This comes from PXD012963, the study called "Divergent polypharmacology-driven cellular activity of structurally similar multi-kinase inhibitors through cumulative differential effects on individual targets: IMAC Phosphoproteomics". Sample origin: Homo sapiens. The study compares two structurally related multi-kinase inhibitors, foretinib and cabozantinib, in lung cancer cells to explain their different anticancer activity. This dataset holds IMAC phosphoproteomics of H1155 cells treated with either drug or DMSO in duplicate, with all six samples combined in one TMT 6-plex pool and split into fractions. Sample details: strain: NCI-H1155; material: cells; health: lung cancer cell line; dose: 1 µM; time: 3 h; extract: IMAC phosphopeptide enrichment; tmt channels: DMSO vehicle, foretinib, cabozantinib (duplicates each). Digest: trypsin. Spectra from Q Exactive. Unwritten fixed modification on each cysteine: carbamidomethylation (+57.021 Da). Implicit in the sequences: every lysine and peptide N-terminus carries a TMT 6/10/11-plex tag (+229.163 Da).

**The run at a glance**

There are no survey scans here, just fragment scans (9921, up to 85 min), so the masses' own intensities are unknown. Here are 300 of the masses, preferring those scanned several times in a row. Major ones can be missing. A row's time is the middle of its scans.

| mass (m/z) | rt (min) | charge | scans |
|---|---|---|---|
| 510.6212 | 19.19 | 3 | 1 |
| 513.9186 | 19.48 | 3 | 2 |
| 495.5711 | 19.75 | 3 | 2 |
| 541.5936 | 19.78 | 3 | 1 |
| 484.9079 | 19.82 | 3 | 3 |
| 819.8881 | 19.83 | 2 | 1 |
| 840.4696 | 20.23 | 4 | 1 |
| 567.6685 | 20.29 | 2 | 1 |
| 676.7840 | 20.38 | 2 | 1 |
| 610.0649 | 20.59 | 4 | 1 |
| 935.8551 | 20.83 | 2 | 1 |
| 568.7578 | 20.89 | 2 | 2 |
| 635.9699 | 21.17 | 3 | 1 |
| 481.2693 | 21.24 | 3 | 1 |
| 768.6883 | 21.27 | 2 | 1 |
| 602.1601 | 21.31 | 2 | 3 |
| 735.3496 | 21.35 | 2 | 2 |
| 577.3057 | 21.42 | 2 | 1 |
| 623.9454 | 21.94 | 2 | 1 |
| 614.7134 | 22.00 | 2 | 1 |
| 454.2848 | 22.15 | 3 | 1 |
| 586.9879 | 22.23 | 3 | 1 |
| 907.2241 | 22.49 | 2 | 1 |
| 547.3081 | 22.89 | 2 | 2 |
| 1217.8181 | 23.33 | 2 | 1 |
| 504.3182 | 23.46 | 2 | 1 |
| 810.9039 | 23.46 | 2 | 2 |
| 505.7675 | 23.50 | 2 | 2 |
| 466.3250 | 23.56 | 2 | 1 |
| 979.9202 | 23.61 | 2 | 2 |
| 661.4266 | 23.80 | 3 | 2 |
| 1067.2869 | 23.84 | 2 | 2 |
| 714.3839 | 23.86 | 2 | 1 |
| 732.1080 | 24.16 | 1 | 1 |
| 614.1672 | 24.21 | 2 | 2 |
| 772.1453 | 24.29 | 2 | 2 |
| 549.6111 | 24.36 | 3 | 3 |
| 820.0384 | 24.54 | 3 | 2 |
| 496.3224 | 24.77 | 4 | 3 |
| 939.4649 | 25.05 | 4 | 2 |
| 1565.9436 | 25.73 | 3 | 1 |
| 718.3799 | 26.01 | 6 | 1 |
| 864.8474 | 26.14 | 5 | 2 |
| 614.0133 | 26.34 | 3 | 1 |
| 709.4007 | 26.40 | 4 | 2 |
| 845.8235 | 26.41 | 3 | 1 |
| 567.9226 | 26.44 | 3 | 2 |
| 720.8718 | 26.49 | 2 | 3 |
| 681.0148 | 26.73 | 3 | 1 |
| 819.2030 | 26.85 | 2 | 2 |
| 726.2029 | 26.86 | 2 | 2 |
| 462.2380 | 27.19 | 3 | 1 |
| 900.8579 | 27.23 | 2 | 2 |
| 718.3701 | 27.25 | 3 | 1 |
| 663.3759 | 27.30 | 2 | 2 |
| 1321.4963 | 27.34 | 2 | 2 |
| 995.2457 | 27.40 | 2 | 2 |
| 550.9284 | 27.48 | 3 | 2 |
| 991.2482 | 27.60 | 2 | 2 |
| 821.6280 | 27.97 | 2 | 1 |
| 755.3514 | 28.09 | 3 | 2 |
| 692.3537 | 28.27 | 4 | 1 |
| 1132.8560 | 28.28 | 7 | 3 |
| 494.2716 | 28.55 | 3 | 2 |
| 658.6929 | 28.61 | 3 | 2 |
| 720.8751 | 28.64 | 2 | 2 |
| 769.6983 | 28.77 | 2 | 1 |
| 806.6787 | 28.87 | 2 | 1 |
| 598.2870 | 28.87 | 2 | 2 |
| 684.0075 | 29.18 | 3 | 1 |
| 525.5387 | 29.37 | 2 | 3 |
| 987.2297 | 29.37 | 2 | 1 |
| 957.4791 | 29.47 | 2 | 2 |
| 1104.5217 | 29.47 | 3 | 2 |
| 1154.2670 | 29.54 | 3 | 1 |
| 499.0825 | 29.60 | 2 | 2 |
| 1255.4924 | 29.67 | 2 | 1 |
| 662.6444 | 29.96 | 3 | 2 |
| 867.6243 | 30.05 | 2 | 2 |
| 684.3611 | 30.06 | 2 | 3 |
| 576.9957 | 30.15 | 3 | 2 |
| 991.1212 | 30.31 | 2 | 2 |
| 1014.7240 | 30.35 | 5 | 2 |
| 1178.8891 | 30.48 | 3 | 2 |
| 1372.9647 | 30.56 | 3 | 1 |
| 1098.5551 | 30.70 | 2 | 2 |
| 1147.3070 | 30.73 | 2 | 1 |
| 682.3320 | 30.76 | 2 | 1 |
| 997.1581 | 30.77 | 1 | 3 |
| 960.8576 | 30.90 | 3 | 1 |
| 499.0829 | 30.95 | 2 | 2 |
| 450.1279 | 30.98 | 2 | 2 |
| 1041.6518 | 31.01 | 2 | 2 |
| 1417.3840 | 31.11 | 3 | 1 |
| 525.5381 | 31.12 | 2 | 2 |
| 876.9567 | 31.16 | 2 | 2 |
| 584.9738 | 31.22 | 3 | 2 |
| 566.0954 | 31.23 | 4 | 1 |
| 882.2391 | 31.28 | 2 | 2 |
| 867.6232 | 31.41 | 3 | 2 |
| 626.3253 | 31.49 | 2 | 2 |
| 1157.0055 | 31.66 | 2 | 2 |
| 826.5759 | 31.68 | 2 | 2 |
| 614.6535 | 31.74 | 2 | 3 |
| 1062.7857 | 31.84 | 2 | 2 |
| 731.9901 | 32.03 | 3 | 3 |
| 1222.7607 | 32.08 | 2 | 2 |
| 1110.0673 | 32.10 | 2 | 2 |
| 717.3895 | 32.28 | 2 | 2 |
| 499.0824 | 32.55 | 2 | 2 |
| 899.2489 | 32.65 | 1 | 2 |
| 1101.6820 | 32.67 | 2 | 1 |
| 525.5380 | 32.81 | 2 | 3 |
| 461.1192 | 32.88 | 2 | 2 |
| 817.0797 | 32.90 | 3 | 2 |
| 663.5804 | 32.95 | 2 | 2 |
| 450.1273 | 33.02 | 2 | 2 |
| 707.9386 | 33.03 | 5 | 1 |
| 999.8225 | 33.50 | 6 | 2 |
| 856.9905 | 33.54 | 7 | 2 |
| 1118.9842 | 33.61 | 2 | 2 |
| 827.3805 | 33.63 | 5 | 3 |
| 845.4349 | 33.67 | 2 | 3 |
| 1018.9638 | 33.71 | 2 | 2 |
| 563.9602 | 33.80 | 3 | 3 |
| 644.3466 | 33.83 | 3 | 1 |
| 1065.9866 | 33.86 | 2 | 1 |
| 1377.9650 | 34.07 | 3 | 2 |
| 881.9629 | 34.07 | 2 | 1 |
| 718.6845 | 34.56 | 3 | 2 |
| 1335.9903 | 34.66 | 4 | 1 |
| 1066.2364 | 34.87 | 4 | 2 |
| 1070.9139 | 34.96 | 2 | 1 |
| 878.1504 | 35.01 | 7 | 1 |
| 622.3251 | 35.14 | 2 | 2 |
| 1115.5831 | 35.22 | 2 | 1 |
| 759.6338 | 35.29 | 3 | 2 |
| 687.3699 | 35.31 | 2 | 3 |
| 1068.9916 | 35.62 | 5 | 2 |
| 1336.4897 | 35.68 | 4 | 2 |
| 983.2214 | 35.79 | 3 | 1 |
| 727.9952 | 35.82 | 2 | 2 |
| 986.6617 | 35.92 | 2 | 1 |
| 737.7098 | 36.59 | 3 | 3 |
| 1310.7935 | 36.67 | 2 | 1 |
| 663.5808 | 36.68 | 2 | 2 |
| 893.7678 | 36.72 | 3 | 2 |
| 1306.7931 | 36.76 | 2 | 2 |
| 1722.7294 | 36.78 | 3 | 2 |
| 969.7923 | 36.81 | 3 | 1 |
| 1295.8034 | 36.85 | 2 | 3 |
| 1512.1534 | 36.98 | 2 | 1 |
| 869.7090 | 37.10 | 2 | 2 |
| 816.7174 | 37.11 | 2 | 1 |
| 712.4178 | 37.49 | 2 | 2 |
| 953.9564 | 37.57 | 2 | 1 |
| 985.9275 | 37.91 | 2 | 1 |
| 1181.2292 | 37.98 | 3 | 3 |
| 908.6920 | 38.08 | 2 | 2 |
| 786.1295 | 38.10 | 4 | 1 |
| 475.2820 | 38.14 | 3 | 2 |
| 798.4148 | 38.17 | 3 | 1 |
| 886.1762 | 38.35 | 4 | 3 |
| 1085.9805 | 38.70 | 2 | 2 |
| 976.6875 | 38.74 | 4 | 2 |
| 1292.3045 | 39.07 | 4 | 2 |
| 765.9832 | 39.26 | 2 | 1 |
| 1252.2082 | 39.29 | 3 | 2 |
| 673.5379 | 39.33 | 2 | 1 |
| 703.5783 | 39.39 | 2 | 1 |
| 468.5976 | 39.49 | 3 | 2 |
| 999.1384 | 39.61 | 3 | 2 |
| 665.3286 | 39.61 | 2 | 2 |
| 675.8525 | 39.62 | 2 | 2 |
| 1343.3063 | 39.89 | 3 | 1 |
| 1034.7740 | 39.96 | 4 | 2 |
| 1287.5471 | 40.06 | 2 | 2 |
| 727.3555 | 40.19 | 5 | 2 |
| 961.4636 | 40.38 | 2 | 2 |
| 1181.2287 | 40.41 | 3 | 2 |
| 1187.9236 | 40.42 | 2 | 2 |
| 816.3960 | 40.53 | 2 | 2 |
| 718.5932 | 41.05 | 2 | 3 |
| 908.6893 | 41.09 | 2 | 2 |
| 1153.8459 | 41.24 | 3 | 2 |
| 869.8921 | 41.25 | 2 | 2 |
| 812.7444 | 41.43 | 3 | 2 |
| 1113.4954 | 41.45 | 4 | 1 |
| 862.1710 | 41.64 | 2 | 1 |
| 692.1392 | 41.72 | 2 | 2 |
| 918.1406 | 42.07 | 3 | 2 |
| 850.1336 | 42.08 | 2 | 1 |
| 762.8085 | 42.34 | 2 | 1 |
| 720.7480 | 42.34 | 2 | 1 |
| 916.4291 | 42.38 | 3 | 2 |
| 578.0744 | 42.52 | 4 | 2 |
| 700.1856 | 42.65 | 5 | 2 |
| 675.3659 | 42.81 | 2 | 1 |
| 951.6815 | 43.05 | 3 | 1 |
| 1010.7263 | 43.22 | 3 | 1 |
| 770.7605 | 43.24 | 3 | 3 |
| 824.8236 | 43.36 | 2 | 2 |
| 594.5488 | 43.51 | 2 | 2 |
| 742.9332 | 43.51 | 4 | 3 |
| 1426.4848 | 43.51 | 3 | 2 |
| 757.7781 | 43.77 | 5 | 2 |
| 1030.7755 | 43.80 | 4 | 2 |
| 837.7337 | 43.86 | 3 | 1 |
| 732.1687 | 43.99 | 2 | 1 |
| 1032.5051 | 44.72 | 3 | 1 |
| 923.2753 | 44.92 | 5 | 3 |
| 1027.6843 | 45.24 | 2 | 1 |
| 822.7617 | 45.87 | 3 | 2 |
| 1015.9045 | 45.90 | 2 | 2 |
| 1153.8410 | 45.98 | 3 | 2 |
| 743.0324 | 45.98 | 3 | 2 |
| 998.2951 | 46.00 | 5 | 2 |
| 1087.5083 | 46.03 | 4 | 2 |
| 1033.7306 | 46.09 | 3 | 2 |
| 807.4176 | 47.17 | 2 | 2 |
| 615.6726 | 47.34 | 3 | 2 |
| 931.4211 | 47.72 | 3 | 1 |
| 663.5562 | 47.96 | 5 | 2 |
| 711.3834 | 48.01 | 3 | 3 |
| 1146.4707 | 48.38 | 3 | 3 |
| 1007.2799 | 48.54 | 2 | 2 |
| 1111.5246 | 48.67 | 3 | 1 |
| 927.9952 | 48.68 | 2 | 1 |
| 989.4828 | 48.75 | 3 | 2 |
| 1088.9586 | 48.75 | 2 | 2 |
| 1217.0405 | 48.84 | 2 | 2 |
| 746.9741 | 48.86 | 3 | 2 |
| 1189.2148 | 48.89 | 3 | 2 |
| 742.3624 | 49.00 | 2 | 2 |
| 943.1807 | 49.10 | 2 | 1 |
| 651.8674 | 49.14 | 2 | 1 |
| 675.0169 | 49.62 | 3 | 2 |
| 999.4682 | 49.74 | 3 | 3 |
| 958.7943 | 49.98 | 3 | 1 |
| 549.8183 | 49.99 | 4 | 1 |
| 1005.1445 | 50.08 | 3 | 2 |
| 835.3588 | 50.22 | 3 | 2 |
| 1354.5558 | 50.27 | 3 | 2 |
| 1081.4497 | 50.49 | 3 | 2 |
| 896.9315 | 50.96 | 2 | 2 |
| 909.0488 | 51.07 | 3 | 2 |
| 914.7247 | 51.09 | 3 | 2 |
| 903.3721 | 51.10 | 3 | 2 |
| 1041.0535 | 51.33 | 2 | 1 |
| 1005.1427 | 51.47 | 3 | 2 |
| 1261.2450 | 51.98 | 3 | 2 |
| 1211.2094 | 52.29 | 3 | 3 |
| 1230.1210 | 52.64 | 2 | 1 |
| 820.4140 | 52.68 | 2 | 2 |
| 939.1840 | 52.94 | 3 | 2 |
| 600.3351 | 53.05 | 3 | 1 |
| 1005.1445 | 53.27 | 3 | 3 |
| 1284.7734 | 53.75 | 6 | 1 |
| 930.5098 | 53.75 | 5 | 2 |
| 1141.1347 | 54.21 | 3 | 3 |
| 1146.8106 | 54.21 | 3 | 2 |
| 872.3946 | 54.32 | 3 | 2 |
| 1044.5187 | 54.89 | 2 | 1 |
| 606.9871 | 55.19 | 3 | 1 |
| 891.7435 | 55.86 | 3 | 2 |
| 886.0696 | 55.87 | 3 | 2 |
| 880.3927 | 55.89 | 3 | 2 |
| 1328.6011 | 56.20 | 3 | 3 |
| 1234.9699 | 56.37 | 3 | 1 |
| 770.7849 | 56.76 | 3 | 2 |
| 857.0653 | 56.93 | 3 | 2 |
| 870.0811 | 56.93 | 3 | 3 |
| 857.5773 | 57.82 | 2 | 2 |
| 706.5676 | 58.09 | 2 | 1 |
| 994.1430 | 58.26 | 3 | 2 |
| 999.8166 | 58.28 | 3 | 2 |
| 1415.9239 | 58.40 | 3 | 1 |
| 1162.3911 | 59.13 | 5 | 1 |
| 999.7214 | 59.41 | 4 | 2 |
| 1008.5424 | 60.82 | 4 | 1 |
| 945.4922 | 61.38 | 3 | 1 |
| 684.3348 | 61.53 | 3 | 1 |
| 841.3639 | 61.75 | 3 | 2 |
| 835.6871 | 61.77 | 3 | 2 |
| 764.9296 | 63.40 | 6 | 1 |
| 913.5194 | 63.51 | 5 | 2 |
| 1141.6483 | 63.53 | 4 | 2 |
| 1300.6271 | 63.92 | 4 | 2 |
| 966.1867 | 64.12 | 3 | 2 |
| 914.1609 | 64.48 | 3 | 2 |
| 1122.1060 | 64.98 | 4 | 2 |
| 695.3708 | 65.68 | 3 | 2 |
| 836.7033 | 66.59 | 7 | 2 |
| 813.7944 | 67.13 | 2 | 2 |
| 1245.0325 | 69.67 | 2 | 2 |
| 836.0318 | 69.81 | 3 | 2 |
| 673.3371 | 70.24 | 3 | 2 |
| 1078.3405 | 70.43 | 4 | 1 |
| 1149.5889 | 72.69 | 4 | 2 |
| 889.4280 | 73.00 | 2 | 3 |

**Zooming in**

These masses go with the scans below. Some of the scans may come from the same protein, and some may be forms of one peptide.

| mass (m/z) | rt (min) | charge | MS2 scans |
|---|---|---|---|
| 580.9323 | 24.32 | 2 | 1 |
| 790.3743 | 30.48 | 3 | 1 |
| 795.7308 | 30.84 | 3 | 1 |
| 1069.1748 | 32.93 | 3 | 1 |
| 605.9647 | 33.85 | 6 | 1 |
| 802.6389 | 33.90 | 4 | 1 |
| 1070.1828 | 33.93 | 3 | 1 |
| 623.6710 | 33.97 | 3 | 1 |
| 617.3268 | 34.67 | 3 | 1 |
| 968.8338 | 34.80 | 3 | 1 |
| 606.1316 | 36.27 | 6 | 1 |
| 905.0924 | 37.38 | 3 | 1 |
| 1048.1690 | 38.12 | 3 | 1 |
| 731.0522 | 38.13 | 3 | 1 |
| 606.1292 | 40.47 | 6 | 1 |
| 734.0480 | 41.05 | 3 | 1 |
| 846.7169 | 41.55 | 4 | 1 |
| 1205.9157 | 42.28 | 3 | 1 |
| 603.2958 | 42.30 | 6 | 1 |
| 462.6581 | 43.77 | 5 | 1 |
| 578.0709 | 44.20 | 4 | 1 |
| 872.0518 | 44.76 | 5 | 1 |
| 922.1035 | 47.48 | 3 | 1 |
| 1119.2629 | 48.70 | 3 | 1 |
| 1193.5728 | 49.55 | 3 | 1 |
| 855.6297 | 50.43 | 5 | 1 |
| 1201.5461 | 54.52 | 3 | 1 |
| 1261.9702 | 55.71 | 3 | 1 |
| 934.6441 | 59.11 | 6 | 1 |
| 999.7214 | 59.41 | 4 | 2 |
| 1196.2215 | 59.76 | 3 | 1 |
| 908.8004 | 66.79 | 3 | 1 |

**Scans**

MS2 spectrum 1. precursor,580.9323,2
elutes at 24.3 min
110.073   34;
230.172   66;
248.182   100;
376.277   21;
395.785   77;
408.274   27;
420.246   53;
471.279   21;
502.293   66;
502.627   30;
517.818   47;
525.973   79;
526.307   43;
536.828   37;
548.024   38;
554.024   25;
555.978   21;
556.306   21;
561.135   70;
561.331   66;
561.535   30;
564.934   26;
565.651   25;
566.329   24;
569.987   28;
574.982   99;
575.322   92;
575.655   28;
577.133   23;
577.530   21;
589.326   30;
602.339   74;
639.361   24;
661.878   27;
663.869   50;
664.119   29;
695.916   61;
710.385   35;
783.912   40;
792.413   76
Peak annotations: none made
Matches: none found

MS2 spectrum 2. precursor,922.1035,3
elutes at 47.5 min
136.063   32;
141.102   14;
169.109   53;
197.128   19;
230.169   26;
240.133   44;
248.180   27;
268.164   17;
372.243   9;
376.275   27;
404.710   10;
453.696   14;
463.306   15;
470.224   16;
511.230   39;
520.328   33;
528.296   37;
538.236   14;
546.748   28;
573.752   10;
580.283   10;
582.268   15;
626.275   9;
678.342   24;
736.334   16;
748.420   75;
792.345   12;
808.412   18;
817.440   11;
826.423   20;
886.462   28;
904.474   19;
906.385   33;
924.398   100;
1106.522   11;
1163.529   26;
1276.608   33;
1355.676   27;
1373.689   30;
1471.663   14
Peak annotations: 376.275 is y1 +K, 463.306 is y2 +S, 520.328 is y3 +G, 748.420 is y5 +PM, 372.243 is b2 +AA, 626.275 is b4 +SS(ph), 924.398 is b7 +PSN, 1163.529 is b10 +PAA, 1276.608 is b11 +L, 817.440 is y6-H2O, 904.474 is y7-H2O, 1106.522 is y9-H3PO4, 528.296 is b4-H3PO4, 792.345 is b6-H2O, 826.423 is b7-H3PO4, 906.385 is b7-H2O, 240.133 is int PAA, 230.169 is tag ion
Matches:
1. AASS(ph)PSNPAALP(ox)VAS(ph)DSSPMGSK with an M+1 precursor [leaning, 75%]
2. AASS(ph)PSNPAALPVASDSS(ph)PM(ox)GSK with an M+1 precursor [doubtful, 5%]
3. none of these [doubtful, 20%]

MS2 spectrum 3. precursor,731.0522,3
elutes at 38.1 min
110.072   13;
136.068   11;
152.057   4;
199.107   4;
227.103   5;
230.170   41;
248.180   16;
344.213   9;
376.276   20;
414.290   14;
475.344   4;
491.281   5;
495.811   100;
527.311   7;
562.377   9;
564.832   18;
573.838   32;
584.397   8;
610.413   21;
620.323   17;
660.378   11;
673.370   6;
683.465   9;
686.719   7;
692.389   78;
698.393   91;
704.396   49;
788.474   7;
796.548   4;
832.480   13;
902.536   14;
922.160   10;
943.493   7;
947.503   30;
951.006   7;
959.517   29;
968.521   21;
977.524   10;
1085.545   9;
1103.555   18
Peak annotations: 376.276 is y1 +K, 495.811 is y4(2+) +PCK, 344.213 is b1 +N, 491.281 is b2 +F, 620.323 is b3 +E, 832.480 is b5 +LV, 947.503 is b6 +D, 573.838 is y6-H3PO4(2+), 1103.555 is b8-H3PO4, 698.393 is prec-H3PO4(3+), 230.170 is tag ion
Matches:
1. NFELVDSS(ph)PCKK [leaning, 80%]
2. NFELVDS(ph)SPCKK [doubtful, 15%]

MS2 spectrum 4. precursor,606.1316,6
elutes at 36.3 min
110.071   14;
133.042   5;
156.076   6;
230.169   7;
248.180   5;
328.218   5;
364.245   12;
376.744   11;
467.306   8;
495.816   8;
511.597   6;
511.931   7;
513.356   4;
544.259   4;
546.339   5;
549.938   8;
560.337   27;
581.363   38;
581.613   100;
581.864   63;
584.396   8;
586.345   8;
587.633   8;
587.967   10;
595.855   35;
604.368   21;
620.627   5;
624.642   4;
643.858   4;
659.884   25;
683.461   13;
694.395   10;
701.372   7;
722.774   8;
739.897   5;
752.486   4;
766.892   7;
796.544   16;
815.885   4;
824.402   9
Peak annotations: 513.356 is b3 +LGL, 584.396 is b4 +A, 683.461 is b5 +V, 796.544 is b6 +I, 467.306 is b7(2+) +H, 495.816 is b8(2+) +G, 560.337 is b9(2+) +E, 595.855 is b10(2+) +A, 659.884 is b11(2+) +Q, 739.897 is b12(2+) +C, 544.259 is y7-NH3(2+), 110.071 is imm H, 133.042 is imm C(cam), 230.169 is tag ion
Matches:
1. LGLAVIHGEAQCTELDM(ox)DDGRHS(ph)PPMVK with an M+1 precursor [leaning, 70%]
2. LGLAVIHGEAQCT(ph)ELDMDDGRHSPPM(ox)VK with an M+1 precursor [doubtful, 10%]
3. none of these [doubtful, 20%]

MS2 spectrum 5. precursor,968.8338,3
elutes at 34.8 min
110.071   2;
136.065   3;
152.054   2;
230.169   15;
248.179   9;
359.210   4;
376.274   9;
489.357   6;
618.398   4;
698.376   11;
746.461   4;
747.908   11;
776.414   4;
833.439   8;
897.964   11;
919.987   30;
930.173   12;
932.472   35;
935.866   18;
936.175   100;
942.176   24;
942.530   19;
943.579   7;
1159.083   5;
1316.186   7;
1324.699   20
Peak annotations: 376.274 is y1 +K, 489.357 is y2 +L, 618.398 is y3 +E, 746.461 is y4 +Q, 359.210 is b1 +E, 698.376 is b8(2+), 747.908 is b9(2+) +V, 776.414 is b10(2+) +G, 833.439 is b11(2+) +N, 897.964 is b12(2+) +E, 932.472 is b13-H3PO4(2+), 1159.083 is b17-H3PO4(2+), 230.169 is tag ion
Matches:
1. ETENTAYKVGNES(ph)PVQELK with an M+1 precursor [confident, 98%]

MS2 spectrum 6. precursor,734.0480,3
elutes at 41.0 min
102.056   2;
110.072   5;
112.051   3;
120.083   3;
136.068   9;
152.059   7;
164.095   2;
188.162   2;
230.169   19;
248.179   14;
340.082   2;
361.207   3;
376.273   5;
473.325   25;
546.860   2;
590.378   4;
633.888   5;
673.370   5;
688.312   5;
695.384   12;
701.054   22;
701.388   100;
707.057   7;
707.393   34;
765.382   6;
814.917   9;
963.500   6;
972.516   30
Peak annotations: 376.273 is y1 +K, 473.325 is y2 +P, 546.860 is y5(2+) +KYV, 590.378 is y6(2+) +S, 633.888 is y7(2+) +S, 361.207 is b1 +M, 688.312 is b4-H3PO4, 765.382 is b9-H3PO4(2+), 814.917 is b10-H3PO4(2+), 701.054 is prec-H3PO4(3+), 695.384 is int SSKY, 102.056 is imm E, 120.083 is imm F, 230.169 is tag ion, 701.388 is prec-H3PO4(3+) iso1
Matches:
1. MEES(ph)FSSKYVPK with an M+1 precursor [fairly confident, 90%]
2. MEESFS(ph)SKYVPK with an M+1 precursor [doubtful, 5%]

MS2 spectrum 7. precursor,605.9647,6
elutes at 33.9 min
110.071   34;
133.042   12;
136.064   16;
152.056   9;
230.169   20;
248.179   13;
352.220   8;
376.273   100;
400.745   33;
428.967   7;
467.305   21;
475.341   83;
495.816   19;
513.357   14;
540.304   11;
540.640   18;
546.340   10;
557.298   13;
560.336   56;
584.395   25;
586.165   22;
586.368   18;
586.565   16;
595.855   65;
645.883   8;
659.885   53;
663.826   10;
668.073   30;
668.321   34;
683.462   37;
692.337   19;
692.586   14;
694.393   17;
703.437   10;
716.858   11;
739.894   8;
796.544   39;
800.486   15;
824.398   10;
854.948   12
Peak annotations: 376.273 is y1 +K, 475.341 is y2 +V, 703.437 is y4 +PM, 352.220 is y4(2+), 800.486 is y5 +P, 400.745 is y5(2+), 513.357 is b3 +LGL, 584.395 is b4 +A, 683.462 is b5 +V, 796.544 is b6 +I, 467.305 is b7(2+) +H, 495.816 is b8(2+) +G, 560.336 is b9(2+) +E, 595.855 is b10(2+) +A, 659.885 is b11(2+) +Q, 739.894 is b12(2+) +C, 854.948 is b14(2+) +TE, 110.071 is imm H, 133.042 is imm C(cam), 230.169 is tag ion
Matches:
1. LGLAVIHGEAQCTELDM(ox)DDGRHS(ph)PPMVK [confident, 98%]

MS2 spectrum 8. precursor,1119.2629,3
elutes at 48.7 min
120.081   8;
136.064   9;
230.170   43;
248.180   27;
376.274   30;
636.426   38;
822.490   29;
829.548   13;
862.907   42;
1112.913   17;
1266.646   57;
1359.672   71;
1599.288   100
Peak annotations: 376.274 is y1 +K, 636.426 is y3 +FL, 822.490 is y5 +AD, 862.907 is y12(2+), 829.548 is b3 +IKE, 1266.646 is b17(2+), 1359.672 is b19(2+) +AD, 1112.913 is prec-NH3(3+), 120.081 is imm F, 230.170 is tag ion
Matches:
1. IKEVPTQFLDRDEEEEDADFLK with an M+2 precursor [tentative, 60%]
2. none of these [tentative, 40%]

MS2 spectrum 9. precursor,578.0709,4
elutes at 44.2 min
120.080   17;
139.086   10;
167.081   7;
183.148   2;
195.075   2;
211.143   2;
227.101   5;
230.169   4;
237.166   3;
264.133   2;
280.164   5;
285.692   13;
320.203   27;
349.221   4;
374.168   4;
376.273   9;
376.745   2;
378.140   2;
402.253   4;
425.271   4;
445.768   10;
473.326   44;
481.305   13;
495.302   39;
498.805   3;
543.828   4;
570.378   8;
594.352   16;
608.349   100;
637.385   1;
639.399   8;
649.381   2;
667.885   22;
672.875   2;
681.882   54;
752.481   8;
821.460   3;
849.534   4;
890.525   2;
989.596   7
Peak annotations: 376.273 is y1 +K, 473.326 is y2 +P, 237.166 is y2(2+), 570.378 is y3 +P, 285.692 is y3(2+), 402.253 is b3(2+) +SKE, 890.525 is b4 +S, 445.768 is b4(2+), 989.596 is b5 +V, 495.302 is b5(2+), 543.828 is b6(2+) +P, 608.349 is b7(2+) +E, 681.882 is b8(2+) +F, 639.399 is y4-H3PO4, 320.203 is y4-H3PO4(2+), 752.481 is y5-H3PO4, 376.745 is y5-H3PO4(2+), 849.534 is y6-H3PO4, 425.271 is y6-H3PO4(2+), 498.805 is y7-H3PO4(2+), 672.875 is b8-H2O(2+), 821.460 is b11-H3PO4(2+), 183.148 is int PL-CO, 211.143 is int PL, 227.101 is int PE, 374.168 is int PEF, 378.140 is int PLS(ph), 120.080 is imm F, 230.169 is tag ion
Matches:
1. SKESVPEFPLS(ph)PPK [confident, 99%]

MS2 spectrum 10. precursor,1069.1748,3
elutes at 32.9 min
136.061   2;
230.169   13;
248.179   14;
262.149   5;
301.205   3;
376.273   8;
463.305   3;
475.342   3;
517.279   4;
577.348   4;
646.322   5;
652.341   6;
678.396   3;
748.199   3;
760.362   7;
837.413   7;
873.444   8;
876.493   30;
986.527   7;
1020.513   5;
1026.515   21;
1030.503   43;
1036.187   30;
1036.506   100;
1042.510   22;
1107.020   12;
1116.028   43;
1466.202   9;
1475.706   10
Peak annotations: 376.273 is y1 +K, 463.305 is y2 +S, 577.348 is y3 +N, 678.396 is y4 +T, 876.493 is y6 +PT, 301.205 is b1 +A, 517.279 is b3 +SE, 646.322 is b4 +E, 760.362 is b5 +N, 873.444 is b6 +L, 986.527 is b7 +L, 652.341 is y10-H3PO4(2+), 837.413 is y14-H3PO4(2+), 1116.028 is b20-H3PO4(2+), 1036.187 is prec-H3PO4(3+), 230.169 is tag ion
Matches:
1. ASEENLLSSSSVPSADRDSS(ph)PTTNSK with an M+1 precursor [fairly confident, 90%]
2. ASEENLLSSSSVPSADRDS(ph)SPTTNSK with an M+1 precursor [doubtful, 5%]

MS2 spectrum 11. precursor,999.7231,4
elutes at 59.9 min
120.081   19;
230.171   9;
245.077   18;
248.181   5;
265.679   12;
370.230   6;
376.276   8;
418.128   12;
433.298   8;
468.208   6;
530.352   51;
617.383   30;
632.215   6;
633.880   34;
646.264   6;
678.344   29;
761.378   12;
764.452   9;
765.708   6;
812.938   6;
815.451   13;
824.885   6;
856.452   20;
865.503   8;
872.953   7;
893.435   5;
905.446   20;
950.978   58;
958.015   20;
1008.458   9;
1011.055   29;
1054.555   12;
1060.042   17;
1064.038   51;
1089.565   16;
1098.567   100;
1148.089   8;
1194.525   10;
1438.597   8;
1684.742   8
Peak annotations: none made
Matches: no peptide assigned

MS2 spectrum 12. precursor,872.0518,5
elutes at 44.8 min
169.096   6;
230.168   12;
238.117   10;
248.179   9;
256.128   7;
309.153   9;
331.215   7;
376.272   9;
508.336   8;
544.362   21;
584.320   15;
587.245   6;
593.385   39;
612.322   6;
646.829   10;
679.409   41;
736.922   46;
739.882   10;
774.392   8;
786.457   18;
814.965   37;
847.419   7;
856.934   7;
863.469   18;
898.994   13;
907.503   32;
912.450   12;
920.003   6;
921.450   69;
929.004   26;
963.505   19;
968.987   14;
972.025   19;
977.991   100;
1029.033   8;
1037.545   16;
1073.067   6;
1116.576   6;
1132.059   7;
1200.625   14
Peak annotations: 376.272 is y1 +K, 544.362 is y3 +PA, 508.336 is y5(2+) +NK, 593.385 is y7(2+) +GL, 679.409 is y9(2+) +GD, 736.922 is y10(2+) +D, 786.457 is y11(2+) +V, 814.965 is y12(2+) +G, 907.503 is y14(2+) +AN, 972.025 is y15(2+) +E, 1037.545 is y16(2+) +M, 1073.067 is y17(2+) +A, 1116.576 is y18(2+) +S, 1200.625 is y20(2+) +PA, 331.215 is b1 +T, 612.322 is b7(2+), 739.882 is b10(2+) +SPA, 856.934 is b12(2+) +SF, 921.450 is b13(2+) +E, 977.991 is b14(2+) +I, 863.469 is y13-NH3(2+), 898.994 is y14-NH3(2+), 963.505 is y15-NH3(2+), 1029.033 is y16-NH3(2+), 584.320 is b4-H3PO4, 646.829 is b8-H2O(2+), 774.392 is b11-H2O(2+), 912.450 is b13-H2O(2+), 929.004 is b14-H3PO4(2+), 968.987 is b14-H2O(2+), 1132.059 is b18-H2O(2+), 169.096 is int PA, 238.117 is int SPA-H2O, 256.128 is int SPA, 587.245 is int PASAME, 230.168 is tag ion
Matches:
1. TPSS(ph)PSKSPASFEIPASAMEANGVDGDGLNKPAK with an M+2 precursor [leaning, 70%]
2. TPS(ph)SPSKSPASFEIPASAMEANGVDGDGLNKPAK with an M+2 precursor [doubtful, 20%]

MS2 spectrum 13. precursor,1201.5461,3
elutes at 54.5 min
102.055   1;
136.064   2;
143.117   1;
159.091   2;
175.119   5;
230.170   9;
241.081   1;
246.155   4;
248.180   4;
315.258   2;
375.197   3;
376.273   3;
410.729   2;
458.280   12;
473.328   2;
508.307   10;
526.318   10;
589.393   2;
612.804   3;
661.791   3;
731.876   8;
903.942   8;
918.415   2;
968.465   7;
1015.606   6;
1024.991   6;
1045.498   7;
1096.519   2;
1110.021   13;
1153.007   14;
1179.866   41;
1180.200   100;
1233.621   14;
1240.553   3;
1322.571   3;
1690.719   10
Peak annotations: 175.119 is y1 +R, 246.155 is y2 +A, 375.197 is y3 +E, 1233.621 is y11, 1045.498 is y18(2+), 1110.021 is y19(2+) +E, 458.280 is b2 +LD, 315.258 is a1, 102.055 is imm E, 230.170 is tag ion
Matches:
1. LDGM(ox)GCLEFDEERAQQEDALAQQAFEEAR with an M+1 precursor [fairly confident, 90%]

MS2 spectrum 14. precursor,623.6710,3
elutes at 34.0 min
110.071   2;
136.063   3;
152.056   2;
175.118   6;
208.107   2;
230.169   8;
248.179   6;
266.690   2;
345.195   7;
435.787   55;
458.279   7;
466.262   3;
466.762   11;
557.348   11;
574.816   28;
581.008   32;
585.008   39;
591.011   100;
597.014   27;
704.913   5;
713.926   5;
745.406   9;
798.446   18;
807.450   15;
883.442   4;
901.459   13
Peak annotations: 175.118 is y1 +R, 266.690 is y2(2+) +K, 435.787 is y5(2+) +PQL, 345.195 is b1 +D, 458.279 is b2 +L, 557.348 is b3 +V, 745.406 is b5 +MG, 713.926 is y11-H3PO4(2+), 901.459 is b7-H3PO4, 591.011 is prec-H3PO4(3+), 230.169 is tag ion
Matches:
1. DLVMGSS(ph)PQLKR [fairly confident, 85%]
2. DLVMGS(ph)SPQLKR [doubtful, 10%]

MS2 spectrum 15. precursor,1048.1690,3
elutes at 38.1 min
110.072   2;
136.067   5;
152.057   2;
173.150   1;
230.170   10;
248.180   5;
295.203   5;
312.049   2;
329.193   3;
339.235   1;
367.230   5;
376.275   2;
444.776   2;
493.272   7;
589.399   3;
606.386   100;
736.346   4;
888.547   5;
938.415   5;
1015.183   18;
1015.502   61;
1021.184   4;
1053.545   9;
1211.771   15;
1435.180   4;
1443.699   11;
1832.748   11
Peak annotations: 589.399 is y3 +GKR, 295.203 is y3(2+), 888.547 is y6 +GLE, 444.776 is y6(2+), 1211.771 is y9 +PLL, 606.386 is y9(2+), 1053.545 is y17(2+), 367.230 is b1 +H, 493.272 is b3-H3PO4, 938.415 is b8-H3PO4, 1832.748 is b16-H3PO4, 339.235 is a1, 1015.183 is prec-H3PO4(3+), 110.072 is imm H, 230.170 is tag ion
Matches:
1. HGS(ph)GADSDYENTQSGDPLLGLEGKR with an M+1 precursor [fairly confident, 85%]
2. HGSGADS(ph)DYENTQSGDPLLGLEGKR with an M+1 precursor [doubtful, 5%]

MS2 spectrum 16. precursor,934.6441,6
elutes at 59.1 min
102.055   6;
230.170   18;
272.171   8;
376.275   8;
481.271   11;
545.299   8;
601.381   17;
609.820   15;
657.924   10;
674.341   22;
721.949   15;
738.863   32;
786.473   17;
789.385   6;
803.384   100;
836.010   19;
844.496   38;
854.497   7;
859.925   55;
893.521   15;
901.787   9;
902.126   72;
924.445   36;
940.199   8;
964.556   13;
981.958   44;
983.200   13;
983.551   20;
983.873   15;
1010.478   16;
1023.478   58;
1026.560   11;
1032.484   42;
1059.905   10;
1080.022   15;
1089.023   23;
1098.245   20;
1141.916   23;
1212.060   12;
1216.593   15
Peak annotations: 376.275 is y1 +K, 844.496 is y5, 601.381 is y6(2+) +K, 657.924 is y7(2+) +L, 721.949 is y8(2+) +Q, 786.473 is y9(2+) +E, 836.010 is y10(2+) +V, 893.521 is y11(2+) +D, 964.556 is y13(2+) +AA, 854.497 is y16(3+) +EFK, 940.199 is y18(3+) +QE, 983.200 is y19(3+) +E, 1059.905 is y21(3+) +TE, 1098.245 is y22(3+) +D, 1141.916 is y23(3+) +M, 481.271 is b5(2+), 545.299 is b6(2+) +Q, 609.820 is b7(2+) +E, 674.341 is b8(2+) +E, 738.863 is b9(2+) +E, 803.384 is b10(2+) +E, 859.925 is b11(2+) +I, 924.445 is b12(2+) +E, 981.958 is b13(2+) +D, 1032.484 is b14(2+) +T, 1089.023 is b15(2+) +L, 1212.060 is b17(2+) +MD, 1023.478 is b14-H2O(2+), 1080.022 is b15-H2O(2+), 102.055 is imm E, 230.170 is tag ion
Matches:
1. DSGKDQEEEEIEDTLMDTEEQEEFKAADVEQLKPEEIK with an M+3 precursor [fairly confident, 95%]

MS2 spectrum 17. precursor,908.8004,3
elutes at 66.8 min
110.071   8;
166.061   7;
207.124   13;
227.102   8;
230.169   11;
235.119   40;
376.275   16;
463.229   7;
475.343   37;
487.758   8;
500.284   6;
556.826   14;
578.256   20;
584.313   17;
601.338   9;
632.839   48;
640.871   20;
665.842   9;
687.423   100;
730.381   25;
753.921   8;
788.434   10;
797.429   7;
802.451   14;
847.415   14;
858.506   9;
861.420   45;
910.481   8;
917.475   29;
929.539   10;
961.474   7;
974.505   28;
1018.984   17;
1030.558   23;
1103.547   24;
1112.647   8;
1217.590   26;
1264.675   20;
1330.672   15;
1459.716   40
Peak annotations: 376.275 is y1 +K, 475.343 is y2 +V, 687.423 is y4 +PD, 802.451 is y5 +D, 917.475 is y6 +D, 1030.558 is y7 +I, 584.313 is y8(2+) +H, 1264.675 is y9 +P, 632.839 is y9(2+), 601.338 is b3 +ELE, 730.381 is b4 +E, 861.420 is b5 +M, 974.505 is b6 +I, 1103.547 is b7 +E, 1217.590 is b8 +N, 1330.672 is b9 +L, 1459.716 is b10 +E, 847.415 is b12(2+) +PH, 961.474 is b14(2+) +ID, 1018.984 is b15(2+) +D, 207.124 is int PH-CO, 227.102 is int EP, 235.119 is int PH, 463.229 is int PHID, 578.256 is int PHIDD, 110.071 is imm H, 230.169 is tag ion
Matches:
1. ELEEMIENLEPHIDDPDVK with an M+1 precursor [confident, 99%]

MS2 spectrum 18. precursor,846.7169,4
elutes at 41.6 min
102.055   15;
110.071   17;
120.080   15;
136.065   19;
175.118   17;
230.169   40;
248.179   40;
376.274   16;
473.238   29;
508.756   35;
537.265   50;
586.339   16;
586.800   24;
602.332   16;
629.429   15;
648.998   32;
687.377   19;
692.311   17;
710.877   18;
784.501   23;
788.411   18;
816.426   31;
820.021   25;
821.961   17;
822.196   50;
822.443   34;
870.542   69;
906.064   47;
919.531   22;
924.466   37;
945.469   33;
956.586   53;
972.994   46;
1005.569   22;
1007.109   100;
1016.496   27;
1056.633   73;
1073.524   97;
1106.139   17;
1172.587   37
Peak annotations: 175.118 is y1 +R, 629.429 is y3 +PK, 919.531 is y12(2+), 1005.569 is y14(2+) +TA, 586.339 is b3 +QVE, 687.377 is b4 +T, 816.426 is b5 +E, 945.469 is b6 +E, 1016.496 is b7 +A, 1073.524 is b8 +G, 1172.587 is b9 +V, 784.501 is y10-H3PO4(2+), 820.021 is y11-H3PO4(2+), 870.542 is y12-H3PO4(2+), 906.064 is y13-H3PO4(2+), 956.586 is y14-H3PO4(2+), 1007.109 is y15-H3PO4(2+), 1056.633 is y16-H3PO4(2+), 102.055 is imm E, 230.169 is tag ion
Matches:
1. QVETEEAGVVTTATASVNLKVS(ph)PKR with an M+2 precursor [leaning, 80%]
2. QVETEEAGVVTTATAS(ph)VNLKVSPKR with an M+2 precursor [doubtful, 15%]

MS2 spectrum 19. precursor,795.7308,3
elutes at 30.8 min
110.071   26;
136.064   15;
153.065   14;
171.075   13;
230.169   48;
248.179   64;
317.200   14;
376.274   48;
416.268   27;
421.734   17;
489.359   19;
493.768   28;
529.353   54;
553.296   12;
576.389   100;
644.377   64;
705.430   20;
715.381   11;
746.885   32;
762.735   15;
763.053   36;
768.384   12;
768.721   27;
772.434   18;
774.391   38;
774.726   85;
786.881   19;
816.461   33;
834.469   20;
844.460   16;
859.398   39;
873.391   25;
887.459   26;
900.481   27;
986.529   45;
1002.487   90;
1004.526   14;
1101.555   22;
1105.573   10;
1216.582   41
Peak annotations: 376.274 is y1 +K, 489.359 is y2 +L, 576.389 is y3 +S, 705.430 is y4 +E, 834.469 is y5 +E, 317.200 is b1 +S, 416.268 is b2 +V, 529.353 is b3 +L, 644.377 is b4 +D, 772.434 is b5 +Q, 887.459 is b6 +D, 1002.487 is b7 +D, 1101.555 is b8 +V, 1216.582 is b9 +D, 816.461 is y5-H2O, 774.391 is prec-CH4SO(3+), 230.169 is tag ion, 774.726 is prec-CH4SO(3+) iso1
Matches:
1. SVLDQDDVDTSM(ox)EESLK [confident, 99%]

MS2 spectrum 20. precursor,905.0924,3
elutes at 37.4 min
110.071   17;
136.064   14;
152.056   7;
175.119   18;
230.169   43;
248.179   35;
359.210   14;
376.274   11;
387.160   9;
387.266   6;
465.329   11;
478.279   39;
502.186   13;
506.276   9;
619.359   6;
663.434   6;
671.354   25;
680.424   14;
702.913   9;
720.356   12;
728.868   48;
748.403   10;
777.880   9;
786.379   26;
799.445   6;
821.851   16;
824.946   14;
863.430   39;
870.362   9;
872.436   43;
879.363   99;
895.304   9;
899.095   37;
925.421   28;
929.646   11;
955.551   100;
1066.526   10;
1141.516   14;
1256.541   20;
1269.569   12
Peak annotations: 175.119 is y1 +R, 955.551 is y5, 478.279 is y5(2+), 671.354 is y8(2+) +RDD, 728.868 is y9(2+) +D, 786.379 is y10(2+) +D, 925.421 is y12(2+) +YD, 359.210 is b1 +E, 506.276 is b2 +F, 619.359 is b3 +L, 748.403 is b4 +E, 863.430 is b5 +D, 1141.516 is b7 +YD, 1256.541 is b8 +D, 821.851 is b11(2+) +DRD, 879.363 is b12(2+) +D, 1269.569 is b16(2+), 720.356 is y9-NH3(2+), 870.362 is b12-H2O(2+), 899.095 is prec-NH3(3+), 387.160 is int DDR, 502.186 is int DDDR, 230.169 is tag ion
Matches:
1. EFLEDYDDDRDDPKYYR with an M+1 precursor [confident, 99%]

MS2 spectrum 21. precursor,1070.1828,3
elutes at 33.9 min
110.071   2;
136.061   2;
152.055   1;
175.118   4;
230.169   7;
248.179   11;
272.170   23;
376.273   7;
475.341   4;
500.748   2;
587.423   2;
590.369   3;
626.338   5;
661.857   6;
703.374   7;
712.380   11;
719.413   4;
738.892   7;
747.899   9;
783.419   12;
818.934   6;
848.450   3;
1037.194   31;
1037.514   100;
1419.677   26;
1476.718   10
Peak annotations: 175.118 is y1 +R, 272.170 is y2 +P, 587.423 is b1 +K, 626.338 is b8(2+), 661.857 is b9(2+) +A, 712.380 is b10(2+) +T, 747.899 is b11(2+) +A, 783.419 is b12(2+) +A, 818.934 is b13(2+) +A, 500.748 is y8-H3PO4(2+), 703.374 is b10-H2O(2+), 738.892 is b11-H2O(2+), 1037.194 is prec-H3PO4(3+), 230.169 is tag ion
Matches:
1. KASATCSSATAAASSGLEEWTSRS(ph)PR with an M+1 precursor [leaning, 65%]
2. KASATCSSATAAASSGLEEWTS(ph)RSPR with an M+1 precursor [doubtful, 10%]
3. KASATCSSATAAASS(ph)GLEEWTSRSPR with an M+1 precursor [doubtful, 5%]
4. KASATCSSATAAAS(ph)SGLEEWTSRSPR with an M+1 precursor [doubtful, 5%]
5. none of these [doubtful, 15%]

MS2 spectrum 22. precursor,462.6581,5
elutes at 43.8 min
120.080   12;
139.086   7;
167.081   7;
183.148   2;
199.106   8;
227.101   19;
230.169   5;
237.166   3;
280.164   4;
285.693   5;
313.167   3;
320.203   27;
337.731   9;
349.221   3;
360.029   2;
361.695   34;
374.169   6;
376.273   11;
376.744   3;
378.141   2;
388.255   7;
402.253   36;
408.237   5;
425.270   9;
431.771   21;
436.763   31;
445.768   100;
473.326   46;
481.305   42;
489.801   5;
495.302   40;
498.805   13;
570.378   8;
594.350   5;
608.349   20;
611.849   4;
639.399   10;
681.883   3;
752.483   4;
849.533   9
The same neutral mass as scan 9, at another charge and at about the same time. Recurring here: that scan's b5(2+), b7(2+), b8(2+), y1, y2, y2(2+), y3 and y3(2+).
Peak annotations: 376.273 is y1 +K, 473.326 is y2 +P, 237.166 is y2(2+), 570.378 is y3 +P, 285.693 is y3(2+), 337.731 is b2(2+) +SK, 402.253 is b3(2+) +E, 445.768 is b4(2+) +S, 495.302 is b5(2+) +V, 608.349 is b7(2+) +PE, 681.883 is b8(2+) +F, 639.399 is y4-H3PO4, 320.203 is y4-H3PO4(2+), 752.483 is y5-H3PO4, 376.744 is y5-H3PO4(2+), 849.533 is y6-H3PO4, 425.270 is y6-H3PO4(2+), 498.805 is y7-H3PO4(2+), 611.849 is y9-H3PO4(2+), 436.763 is b4-H2O(2+), 199.106 is int PE-CO, 227.101 is int PE, 374.169 is int PEF, 378.141 is int PLS(ph), 120.080 is imm F, 230.169 is tag ion
Matches:
1. SKESVPEFPLS(ph)PPK [confident, 99%]

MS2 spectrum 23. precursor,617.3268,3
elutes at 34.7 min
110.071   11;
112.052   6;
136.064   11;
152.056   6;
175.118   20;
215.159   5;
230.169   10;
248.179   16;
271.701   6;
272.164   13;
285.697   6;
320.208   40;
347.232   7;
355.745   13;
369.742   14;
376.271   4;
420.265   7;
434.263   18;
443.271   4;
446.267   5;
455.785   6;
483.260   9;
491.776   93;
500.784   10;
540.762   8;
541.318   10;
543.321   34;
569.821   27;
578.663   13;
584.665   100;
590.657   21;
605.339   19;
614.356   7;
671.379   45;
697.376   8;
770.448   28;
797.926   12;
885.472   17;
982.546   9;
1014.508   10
Peak annotations: 175.118 is y1 +R, 446.267 is y4 +SLA, 543.321 is y5 +P, 272.164 is y5(2+), 614.356 is y6 +A, 671.379 is y7 +G, 770.448 is y8 +V, 885.472 is y9 +D, 1014.508 is y10 +E, 285.697 is b3(2+) +RAL, 540.762 is b7(2+), 320.208 is b4-H3PO4(2+), 369.742 is b5-H3PO4(2+), 434.263 is b6-H3PO4(2+), 982.546 is b7-H3PO4, 491.776 is b7-H3PO4(2+), 541.318 is b8-H3PO4(2+), 569.821 is b9-H3PO4(2+), 605.339 is b10-H3PO4(2+), 697.376 is b12-H3PO4(2+), 584.665 is prec-H3PO4(3+), 230.169 is tag ion
Matches:
1. RALS(ph)VEDVGAPSLAR [confident, 99%]

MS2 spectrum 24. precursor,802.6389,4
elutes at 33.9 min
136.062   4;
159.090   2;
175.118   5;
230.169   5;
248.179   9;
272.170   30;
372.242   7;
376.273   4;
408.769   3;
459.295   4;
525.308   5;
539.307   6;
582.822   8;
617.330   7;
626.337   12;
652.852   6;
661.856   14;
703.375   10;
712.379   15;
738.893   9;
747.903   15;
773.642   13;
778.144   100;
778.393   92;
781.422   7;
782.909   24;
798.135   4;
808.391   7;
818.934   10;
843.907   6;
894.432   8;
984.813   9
Peak annotations: 175.118 is y1 +R, 272.170 is y2 +P, 408.769 is b4(2+), 459.295 is b5(2+) +T, 539.307 is b6(2+) +C, 582.822 is b7(2+) +S, 626.337 is b8(2+) +S, 661.856 is b9(2+) +A, 712.379 is b10(2+) +T, 747.903 is b11(2+) +A, 818.934 is b13(2+) +AA, 808.391 is y15-H3PO4(2+), 843.907 is y16-H3PO4(2+), 894.432 is y17-H3PO4(2+), 617.330 is b8-H2O(2+), 652.852 is b9-H2O(2+), 703.375 is b10-H2O(2+), 738.893 is b11-H2O(2+), 778.144 is prec-H3PO4(4+), 798.135 is prec-H2O(4+), 159.090 is imm W, 230.169 is tag ion, 778.393 is prec-H3PO4(4+) iso1
Matches:
1. KASATCSSATAAASSGLEEWTSRS(ph)PR [tentative, 50%]
2. KASATCSSATAAAS(ph)SGLEEWTSRSPR [doubtful, 15%]
3. KASATCSSATAAASS(ph)GLEEWTSRSPR [doubtful, 15%]
4. KASATCSSATAAASSGLEEWTS(ph)RSPR [doubtful, 5%]
5. none of these [doubtful, 15%]

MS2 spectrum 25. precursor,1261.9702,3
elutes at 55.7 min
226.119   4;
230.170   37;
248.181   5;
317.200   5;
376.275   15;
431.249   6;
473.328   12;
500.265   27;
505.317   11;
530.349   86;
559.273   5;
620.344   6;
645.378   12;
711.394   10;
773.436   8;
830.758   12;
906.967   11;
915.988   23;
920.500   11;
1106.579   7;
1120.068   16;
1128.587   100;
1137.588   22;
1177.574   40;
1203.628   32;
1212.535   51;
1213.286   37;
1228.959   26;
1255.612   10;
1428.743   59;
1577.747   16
Peak annotations: 376.275 is y1 +K, 473.328 is y2 +P, 530.349 is y3 +G, 645.378 is y4 +D, 773.436 is y5 +Q, 920.500 is y6 +F, 1106.579 is y7 +W, 1203.628 is y8 +P, 1428.743 is y10 +PQ, 317.200 is b1 +S, 431.249 is b2 +N, 1120.068 is b18(2+), 1177.574 is b19(2+) +D, 500.265 is b3-H3PO4, 915.988 is b15-H3PO4(2+), 1128.587 is b19-H3PO4(2+), 1255.612 is prec-NH3(3+), 226.119 is int PQ, 230.170 is tag ion
Matches:
1. SNS(ph)GLGGEVSGVMSKPNVDPQPWFQDGPK with an M+2 precursor [leaning, 80%]
2. S(ph)NSGLGGEVSGVMSKPNVDPQPWFQDGPK with an M+2 precursor [doubtful, 10%]
3. SNSGLGGEVS(ph)GVMSKPNVDPQPWFQDGPK with an M+2 precursor [doubtful, 5%]

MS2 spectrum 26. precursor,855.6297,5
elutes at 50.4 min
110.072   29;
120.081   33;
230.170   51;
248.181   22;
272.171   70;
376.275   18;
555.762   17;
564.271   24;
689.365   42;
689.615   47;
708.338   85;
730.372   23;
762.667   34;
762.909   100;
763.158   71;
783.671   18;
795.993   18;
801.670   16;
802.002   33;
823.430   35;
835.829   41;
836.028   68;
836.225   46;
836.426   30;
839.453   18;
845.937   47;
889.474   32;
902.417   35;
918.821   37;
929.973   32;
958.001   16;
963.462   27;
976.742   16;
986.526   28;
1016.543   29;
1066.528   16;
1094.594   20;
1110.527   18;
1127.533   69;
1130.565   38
Peak annotations: 272.171 is y2 +PR, 730.372 is y6, 902.417 is y8 +GD, 1127.533 is y10 +PQ, 564.271 is y10(2+), 708.338 is b4, 963.462 is b7 +PSA, 1110.527 is b8 +F, 845.937 is b13(2+), 929.973 is b15(2+) +PA, 986.526 is b16(2+) +L, 1066.528 is b17(2+) +C, 1130.565 is b18(2+) +Q, 918.821 is b20(3+) +HK, 555.762 is y10-NH3(2+), 889.474 is y14-H3PO4(2+), 958.001 is y15-H3PO4(2+), 110.072 is imm H, 120.081 is imm F, 230.170 is tag ion
Matches:
1. ESFDPSAFLVPRDPALCQHKPLT(ph)PQGDELSEPR with an M+2 precursor [fairly confident, 90%]

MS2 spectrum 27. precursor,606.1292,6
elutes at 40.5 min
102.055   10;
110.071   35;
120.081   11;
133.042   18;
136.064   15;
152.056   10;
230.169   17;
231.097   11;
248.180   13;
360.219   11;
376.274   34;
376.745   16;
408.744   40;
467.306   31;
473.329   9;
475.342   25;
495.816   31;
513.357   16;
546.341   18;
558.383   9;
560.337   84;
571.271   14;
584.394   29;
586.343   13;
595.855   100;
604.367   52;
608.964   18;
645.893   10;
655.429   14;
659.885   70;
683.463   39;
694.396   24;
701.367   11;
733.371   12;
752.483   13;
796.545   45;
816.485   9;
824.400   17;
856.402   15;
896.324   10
Peak annotations: 376.274 is y1 +K, 475.342 is y2 +V, 360.219 is y4(2+) +PM(ox), 816.485 is y5 +P, 408.744 is y5(2+), 513.357 is b3 +LGL, 584.394 is b4 +A, 683.463 is b5 +V, 796.545 is b6 +I, 467.306 is b7(2+) +H, 495.816 is b8(2+) +G, 560.337 is b9(2+) +E, 595.855 is b10(2+) +A, 659.885 is b11(2+) +Q, 604.367 is y3-H2O, 655.429 is y4-CH4SO, 752.483 is y5-CH4SO, 376.745 is y5-CH4SO(2+), 733.371 is y11-H3PO4(2+), 856.402 is y13-H3PO4(2+), 231.097 is int TE, 102.055 is imm E, 110.071 is imm H, 133.042 is imm C(cam), 230.169 is tag ion
Matches:
1. LGLAVIHGEAQCTELDMDDGRHS(ph)PPM(ox)VK with an M+1 precursor [fairly confident, 95%]

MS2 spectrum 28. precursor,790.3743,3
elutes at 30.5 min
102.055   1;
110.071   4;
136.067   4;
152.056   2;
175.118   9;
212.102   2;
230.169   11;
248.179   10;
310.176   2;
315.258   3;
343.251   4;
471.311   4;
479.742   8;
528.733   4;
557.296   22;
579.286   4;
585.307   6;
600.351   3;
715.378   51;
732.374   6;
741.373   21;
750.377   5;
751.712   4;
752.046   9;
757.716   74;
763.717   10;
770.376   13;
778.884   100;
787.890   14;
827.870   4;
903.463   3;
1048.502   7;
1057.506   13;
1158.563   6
Peak annotations: 175.118 is y1 +R, 585.307 is y5, 732.374 is y6 +F, 557.296 is y9(2+) +PQR, 827.870 is y13(2+), 343.251 is b1 +L, 471.311 is b2 +Q, 600.351 is b3 +E, 715.378 is b4 +D, 778.884 is y13-H3PO4(2+), 1158.563 is b8-H3PO4, 315.258 is a1, 757.716 is prec-H3PO4(3+), 212.102 is int PN, 102.055 is imm E, 230.169 is tag ion
Matches:
1. LQEDPNYS(ph)PQRFPNAQR [confident, 99%]

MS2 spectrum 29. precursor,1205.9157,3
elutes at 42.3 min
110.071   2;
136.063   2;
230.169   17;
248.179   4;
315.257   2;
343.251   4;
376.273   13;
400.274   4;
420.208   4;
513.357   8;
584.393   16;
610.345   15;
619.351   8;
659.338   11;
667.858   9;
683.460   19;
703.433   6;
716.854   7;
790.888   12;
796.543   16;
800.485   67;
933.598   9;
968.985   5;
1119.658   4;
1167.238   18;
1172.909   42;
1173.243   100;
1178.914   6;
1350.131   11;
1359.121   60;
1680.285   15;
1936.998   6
Peak annotations: 376.273 is y1 +K, 703.433 is y4 +PMV, 800.485 is y5 +P, 659.338 is y9(2+), 716.854 is y10(2+) +D, 343.251 is b1 +L, 400.274 is b2 +G, 513.357 is b3 +L, 584.393 is b4 +A, 683.460 is b5 +V, 796.543 is b6 +I, 933.598 is b7 +H, 1119.658 is b9 +GE, 1936.998 is b16, 610.345 is y9-H3PO4(2+), 667.858 is y10-H3PO4(2+), 790.888 is y12-H3PO4(2+), 315.257 is a1, 110.071 is imm H, 230.169 is tag ion
Matches:
1. LGLAVIHGEAQCTELDMDDGRHS(ph)PPMVK with an M+1 precursor [confident, 98%]

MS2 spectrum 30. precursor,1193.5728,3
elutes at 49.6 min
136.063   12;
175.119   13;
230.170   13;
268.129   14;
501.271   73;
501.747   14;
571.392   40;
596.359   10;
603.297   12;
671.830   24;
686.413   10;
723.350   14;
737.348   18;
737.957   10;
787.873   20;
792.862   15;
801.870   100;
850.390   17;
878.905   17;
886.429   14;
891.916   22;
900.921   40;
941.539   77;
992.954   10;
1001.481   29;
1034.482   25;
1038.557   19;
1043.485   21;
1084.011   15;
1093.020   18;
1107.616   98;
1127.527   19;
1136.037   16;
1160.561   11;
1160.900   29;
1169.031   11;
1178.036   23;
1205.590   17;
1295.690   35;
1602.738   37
Peak annotations: 175.119 is y1 +R, 571.392 is y5, 686.413 is y6 +D, 941.539 is y9 +PSA, 1205.590 is y11 +PS(ph), 603.297 is y11(2+), 1001.481 is b7, 671.830 is b11(2+), 737.348 is b12(2+) +M, 1602.738 is b13 +E, 801.870 is b13(2+), 850.390 is b14(2+) +P, 900.921 is b15(2+) +T, 992.954 is b17(2+) +PS, 1043.485 is b18(2+) +T, 1093.020 is b19(2+) +V, 1107.616 is y11-H3PO4, 1295.690 is y13-H3PO4, 792.862 is b13-H2O(2+), 891.916 is b15-H2O(2+), 1034.482 is b18-H2O(2+), 1084.011 is b19-H2O(2+), 1127.527 is b20-H2O(2+), 230.170 is tag ion
Matches:
1. RDPSSNDINGGMEPTPSTVSTPS(ph)PSADLLGLR with an M+1 precursor [fairly confident, 90%]

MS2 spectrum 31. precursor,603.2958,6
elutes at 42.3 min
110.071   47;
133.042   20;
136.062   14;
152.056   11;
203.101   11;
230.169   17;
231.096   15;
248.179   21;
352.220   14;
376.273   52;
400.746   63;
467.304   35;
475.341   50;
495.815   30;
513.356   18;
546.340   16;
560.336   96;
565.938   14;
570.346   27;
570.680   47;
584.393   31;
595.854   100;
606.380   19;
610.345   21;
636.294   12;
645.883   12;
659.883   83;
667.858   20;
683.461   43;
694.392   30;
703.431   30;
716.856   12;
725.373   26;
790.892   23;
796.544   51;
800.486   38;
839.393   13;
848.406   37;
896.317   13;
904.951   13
Relative to scan 7, the neutral mass is about 16.01 Da lighter. Recurring here: that scan's b10(2+), b11(2+), y1, y2, y4, y4(2+), y5 and y5(2+).
Peak annotations: 376.273 is y1 +K, 475.341 is y2 +V, 606.380 is y3 +M, 703.431 is y4 +P, 352.220 is y4(2+), 800.486 is y5 +P, 400.746 is y5(2+), 636.294 is y14(3+), 513.356 is b3 +LGL, 584.393 is b4 +A, 683.461 is b5 +V, 796.544 is b6 +I, 467.304 is b7(2+) +H, 495.815 is b8(2+) +G, 560.336 is b9(2+) +E, 595.854 is b10(2+) +A, 659.883 is b11(2+) +Q, 610.345 is y9-H3PO4(2+), 667.858 is y10-H3PO4(2+), 725.373 is y11-H3PO4(2+), 790.892 is y12-H3PO4(2+), 848.406 is y13-H3PO4(2+), 904.951 is y14-H3PO4(2+), 203.101 is int TE-CO, 231.096 is int TE, 110.071 is imm H, 133.042 is imm C(cam), 230.169 is tag ion
Matches:
1. LGLAVIHGEAQCTELDMDDGRHS(ph)PPMVK [confident, 99%]

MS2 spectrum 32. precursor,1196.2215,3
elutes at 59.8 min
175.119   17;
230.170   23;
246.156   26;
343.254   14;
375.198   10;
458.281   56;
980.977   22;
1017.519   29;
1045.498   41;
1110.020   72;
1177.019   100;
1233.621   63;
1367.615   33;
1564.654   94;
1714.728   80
Peak annotations: 175.119 is y1 +R, 246.156 is y2 +A, 375.198 is y3 +E, 1233.621 is y11, 980.977 is y17(2+), 1045.498 is y18(2+) +E, 1110.020 is y19(2+) +E, 343.254 is b1 +L, 458.281 is b2 +D, 1367.615 is b10, 1177.019 is b18(2+), 230.170 is tag ion
Matches:
1. LDGMGCLEFDEERAQQEDALAQQAFEEAR with an M+1 precursor [fairly confident, 90%]

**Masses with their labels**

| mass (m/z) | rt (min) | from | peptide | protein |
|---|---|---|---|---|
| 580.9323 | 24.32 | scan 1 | no label | - |
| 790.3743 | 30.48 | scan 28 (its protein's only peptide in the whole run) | LQEDPNYS(ph)PQRFPNAQR | BAG6 (rests on one peptide) |
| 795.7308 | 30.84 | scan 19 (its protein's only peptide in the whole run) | SVLDQDDVDTSM(ox)EESLK | SYNE2 (rests on one peptide) |
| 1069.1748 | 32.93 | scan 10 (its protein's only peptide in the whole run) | ASEENLLSSSSVPSADRDSS(ph)PTTNSK with an M+1 precursor (site uncertain) | EIF4ENIF1 (rests on one peptide) |
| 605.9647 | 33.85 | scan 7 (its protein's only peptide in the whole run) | LGLAVIHGEAQCTELDM(ox)DDGRHS(ph)PPMVK | PRPSAP1 (rests on one peptide) |
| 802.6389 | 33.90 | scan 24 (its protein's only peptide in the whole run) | KASATCSSATAAASSGLEEWTSRS(ph)PR (site uncertain) | OTUD5 (rests on one peptide) |
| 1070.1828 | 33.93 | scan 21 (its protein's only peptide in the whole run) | KASATCSSATAAASSGLEEWTSRS(ph)PR with an M+1 precursor (site uncertain) | OTUD5 (rests on one peptide) |
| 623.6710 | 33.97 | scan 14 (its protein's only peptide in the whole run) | DLVMGSS(ph)PQLKR (site uncertain) | SOWAHC (rests on one peptide) |
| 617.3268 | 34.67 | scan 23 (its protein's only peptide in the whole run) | RALS(ph)VEDVGAPSLAR | KIAA1614 (rests on one peptide) |
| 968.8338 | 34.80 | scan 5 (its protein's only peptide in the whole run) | ETENTAYKVGNES(ph)PVQELK with an M+1 precursor | WDR44 (rests on one peptide) |
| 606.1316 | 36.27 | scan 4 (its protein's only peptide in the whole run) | LGLAVIHGEAQCTELDM(ox)DDGRHS(ph)PPMVK with an M+1 precursor (uncertain) | PRPSAP1, if the peptide is right (rests on one peptide) |
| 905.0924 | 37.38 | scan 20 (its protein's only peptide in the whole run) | EFLEDYDDDRDDPKYYR with an M+1 precursor | RBM25 (rests on one peptide) |
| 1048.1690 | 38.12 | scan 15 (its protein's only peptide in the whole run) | HGS(ph)GADSDYENTQSGDPLLGLEGKR with an M+1 precursor (site uncertain) | GIT1 (rests on one peptide) |
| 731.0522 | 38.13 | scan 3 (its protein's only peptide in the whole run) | NFELVDSS(ph)PCKK (site uncertain) | MASTL (rests on one peptide) |
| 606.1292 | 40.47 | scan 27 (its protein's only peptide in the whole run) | LGLAVIHGEAQCTELDMDDGRHS(ph)PPM(ox)VK with an M+1 precursor | PRPSAP1 (rests on one peptide) |
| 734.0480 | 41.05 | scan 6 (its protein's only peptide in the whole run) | MEES(ph)FSSKYVPK with an M+1 precursor (site uncertain) | TMPO (rests on one peptide) |
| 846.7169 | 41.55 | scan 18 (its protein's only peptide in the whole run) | QVETEEAGVVTTATASVNLKVS(ph)PKR with an M+2 precursor (site uncertain) | PSIP1 (rests on one peptide) |
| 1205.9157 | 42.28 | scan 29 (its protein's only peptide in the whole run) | LGLAVIHGEAQCTELDMDDGRHS(ph)PPMVK with an M+1 precursor | PRPSAP1 (rests on one peptide) |
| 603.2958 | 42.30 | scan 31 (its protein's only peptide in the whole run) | LGLAVIHGEAQCTELDMDDGRHS(ph)PPMVK | PRPSAP1 (rests on one peptide) |
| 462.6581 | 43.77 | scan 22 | SKESVPEFPLS(ph)PPK | STMN1 |
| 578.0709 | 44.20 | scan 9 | SKESVPEFPLS(ph)PPK | STMN1 |
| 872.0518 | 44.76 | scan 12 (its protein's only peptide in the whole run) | TPSS(ph)PSKSPASFEIPASAMEANGVDGDGLNKPAK with an M+2 precursor (site uncertain) | TACC2 (rests on one peptide) |
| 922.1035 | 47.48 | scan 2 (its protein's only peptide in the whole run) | AASS(ph)PSNPAALP(ox)VAS(ph)DSSPMGSK with an M+1 precursor (uncertain) | RAI1, if the peptide is right (rests on one peptide) |
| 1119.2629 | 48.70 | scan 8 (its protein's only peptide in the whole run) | IKEVPTQFLDRDEEEEDADFLK with an M+2 precursor (uncertain) | DDX10, if the peptide is right (rests on one peptide) |
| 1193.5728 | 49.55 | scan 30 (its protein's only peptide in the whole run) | RDPSSNDINGGMEPTPSTVSTPS(ph)PSADLLGLR with an M+1 precursor | AP2A1 (rests on one peptide) |
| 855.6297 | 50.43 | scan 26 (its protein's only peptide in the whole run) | ESFDPSAFLVPRDPALCQHKPLT(ph)PQGDELSEPR with an M+2 precursor | USP32 (rests on one peptide) |
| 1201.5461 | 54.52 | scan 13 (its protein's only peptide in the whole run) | LDGM(ox)GCLEFDEERAQQEDALAQQAFEEAR with an M+1 precursor | CBFB (rests on one peptide) |
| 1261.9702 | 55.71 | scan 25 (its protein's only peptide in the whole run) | SNS(ph)GLGGEVSGVMSKPNVDPQPWFQDGPK with an M+2 precursor (site uncertain) | LIMD1 (rests on one peptide) |
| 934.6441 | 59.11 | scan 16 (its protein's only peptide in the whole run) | DSGKDQEEEEIEDTLMDTEEQEEFKAADVEQLKPEEIK with an M+3 precursor | MDN1 (rests on one peptide) |
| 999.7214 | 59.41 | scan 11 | no label | - |
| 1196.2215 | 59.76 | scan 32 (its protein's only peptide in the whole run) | LDGMGCLEFDEERAQQEDALAQQAFEEAR with an M+1 precursor | CBFB (rests on one peptide) |
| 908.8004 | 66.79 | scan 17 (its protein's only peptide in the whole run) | ELEEMIENLEPHIDDPDVK with an M+1 precursor | PPP4R1 (rests on one peptide) |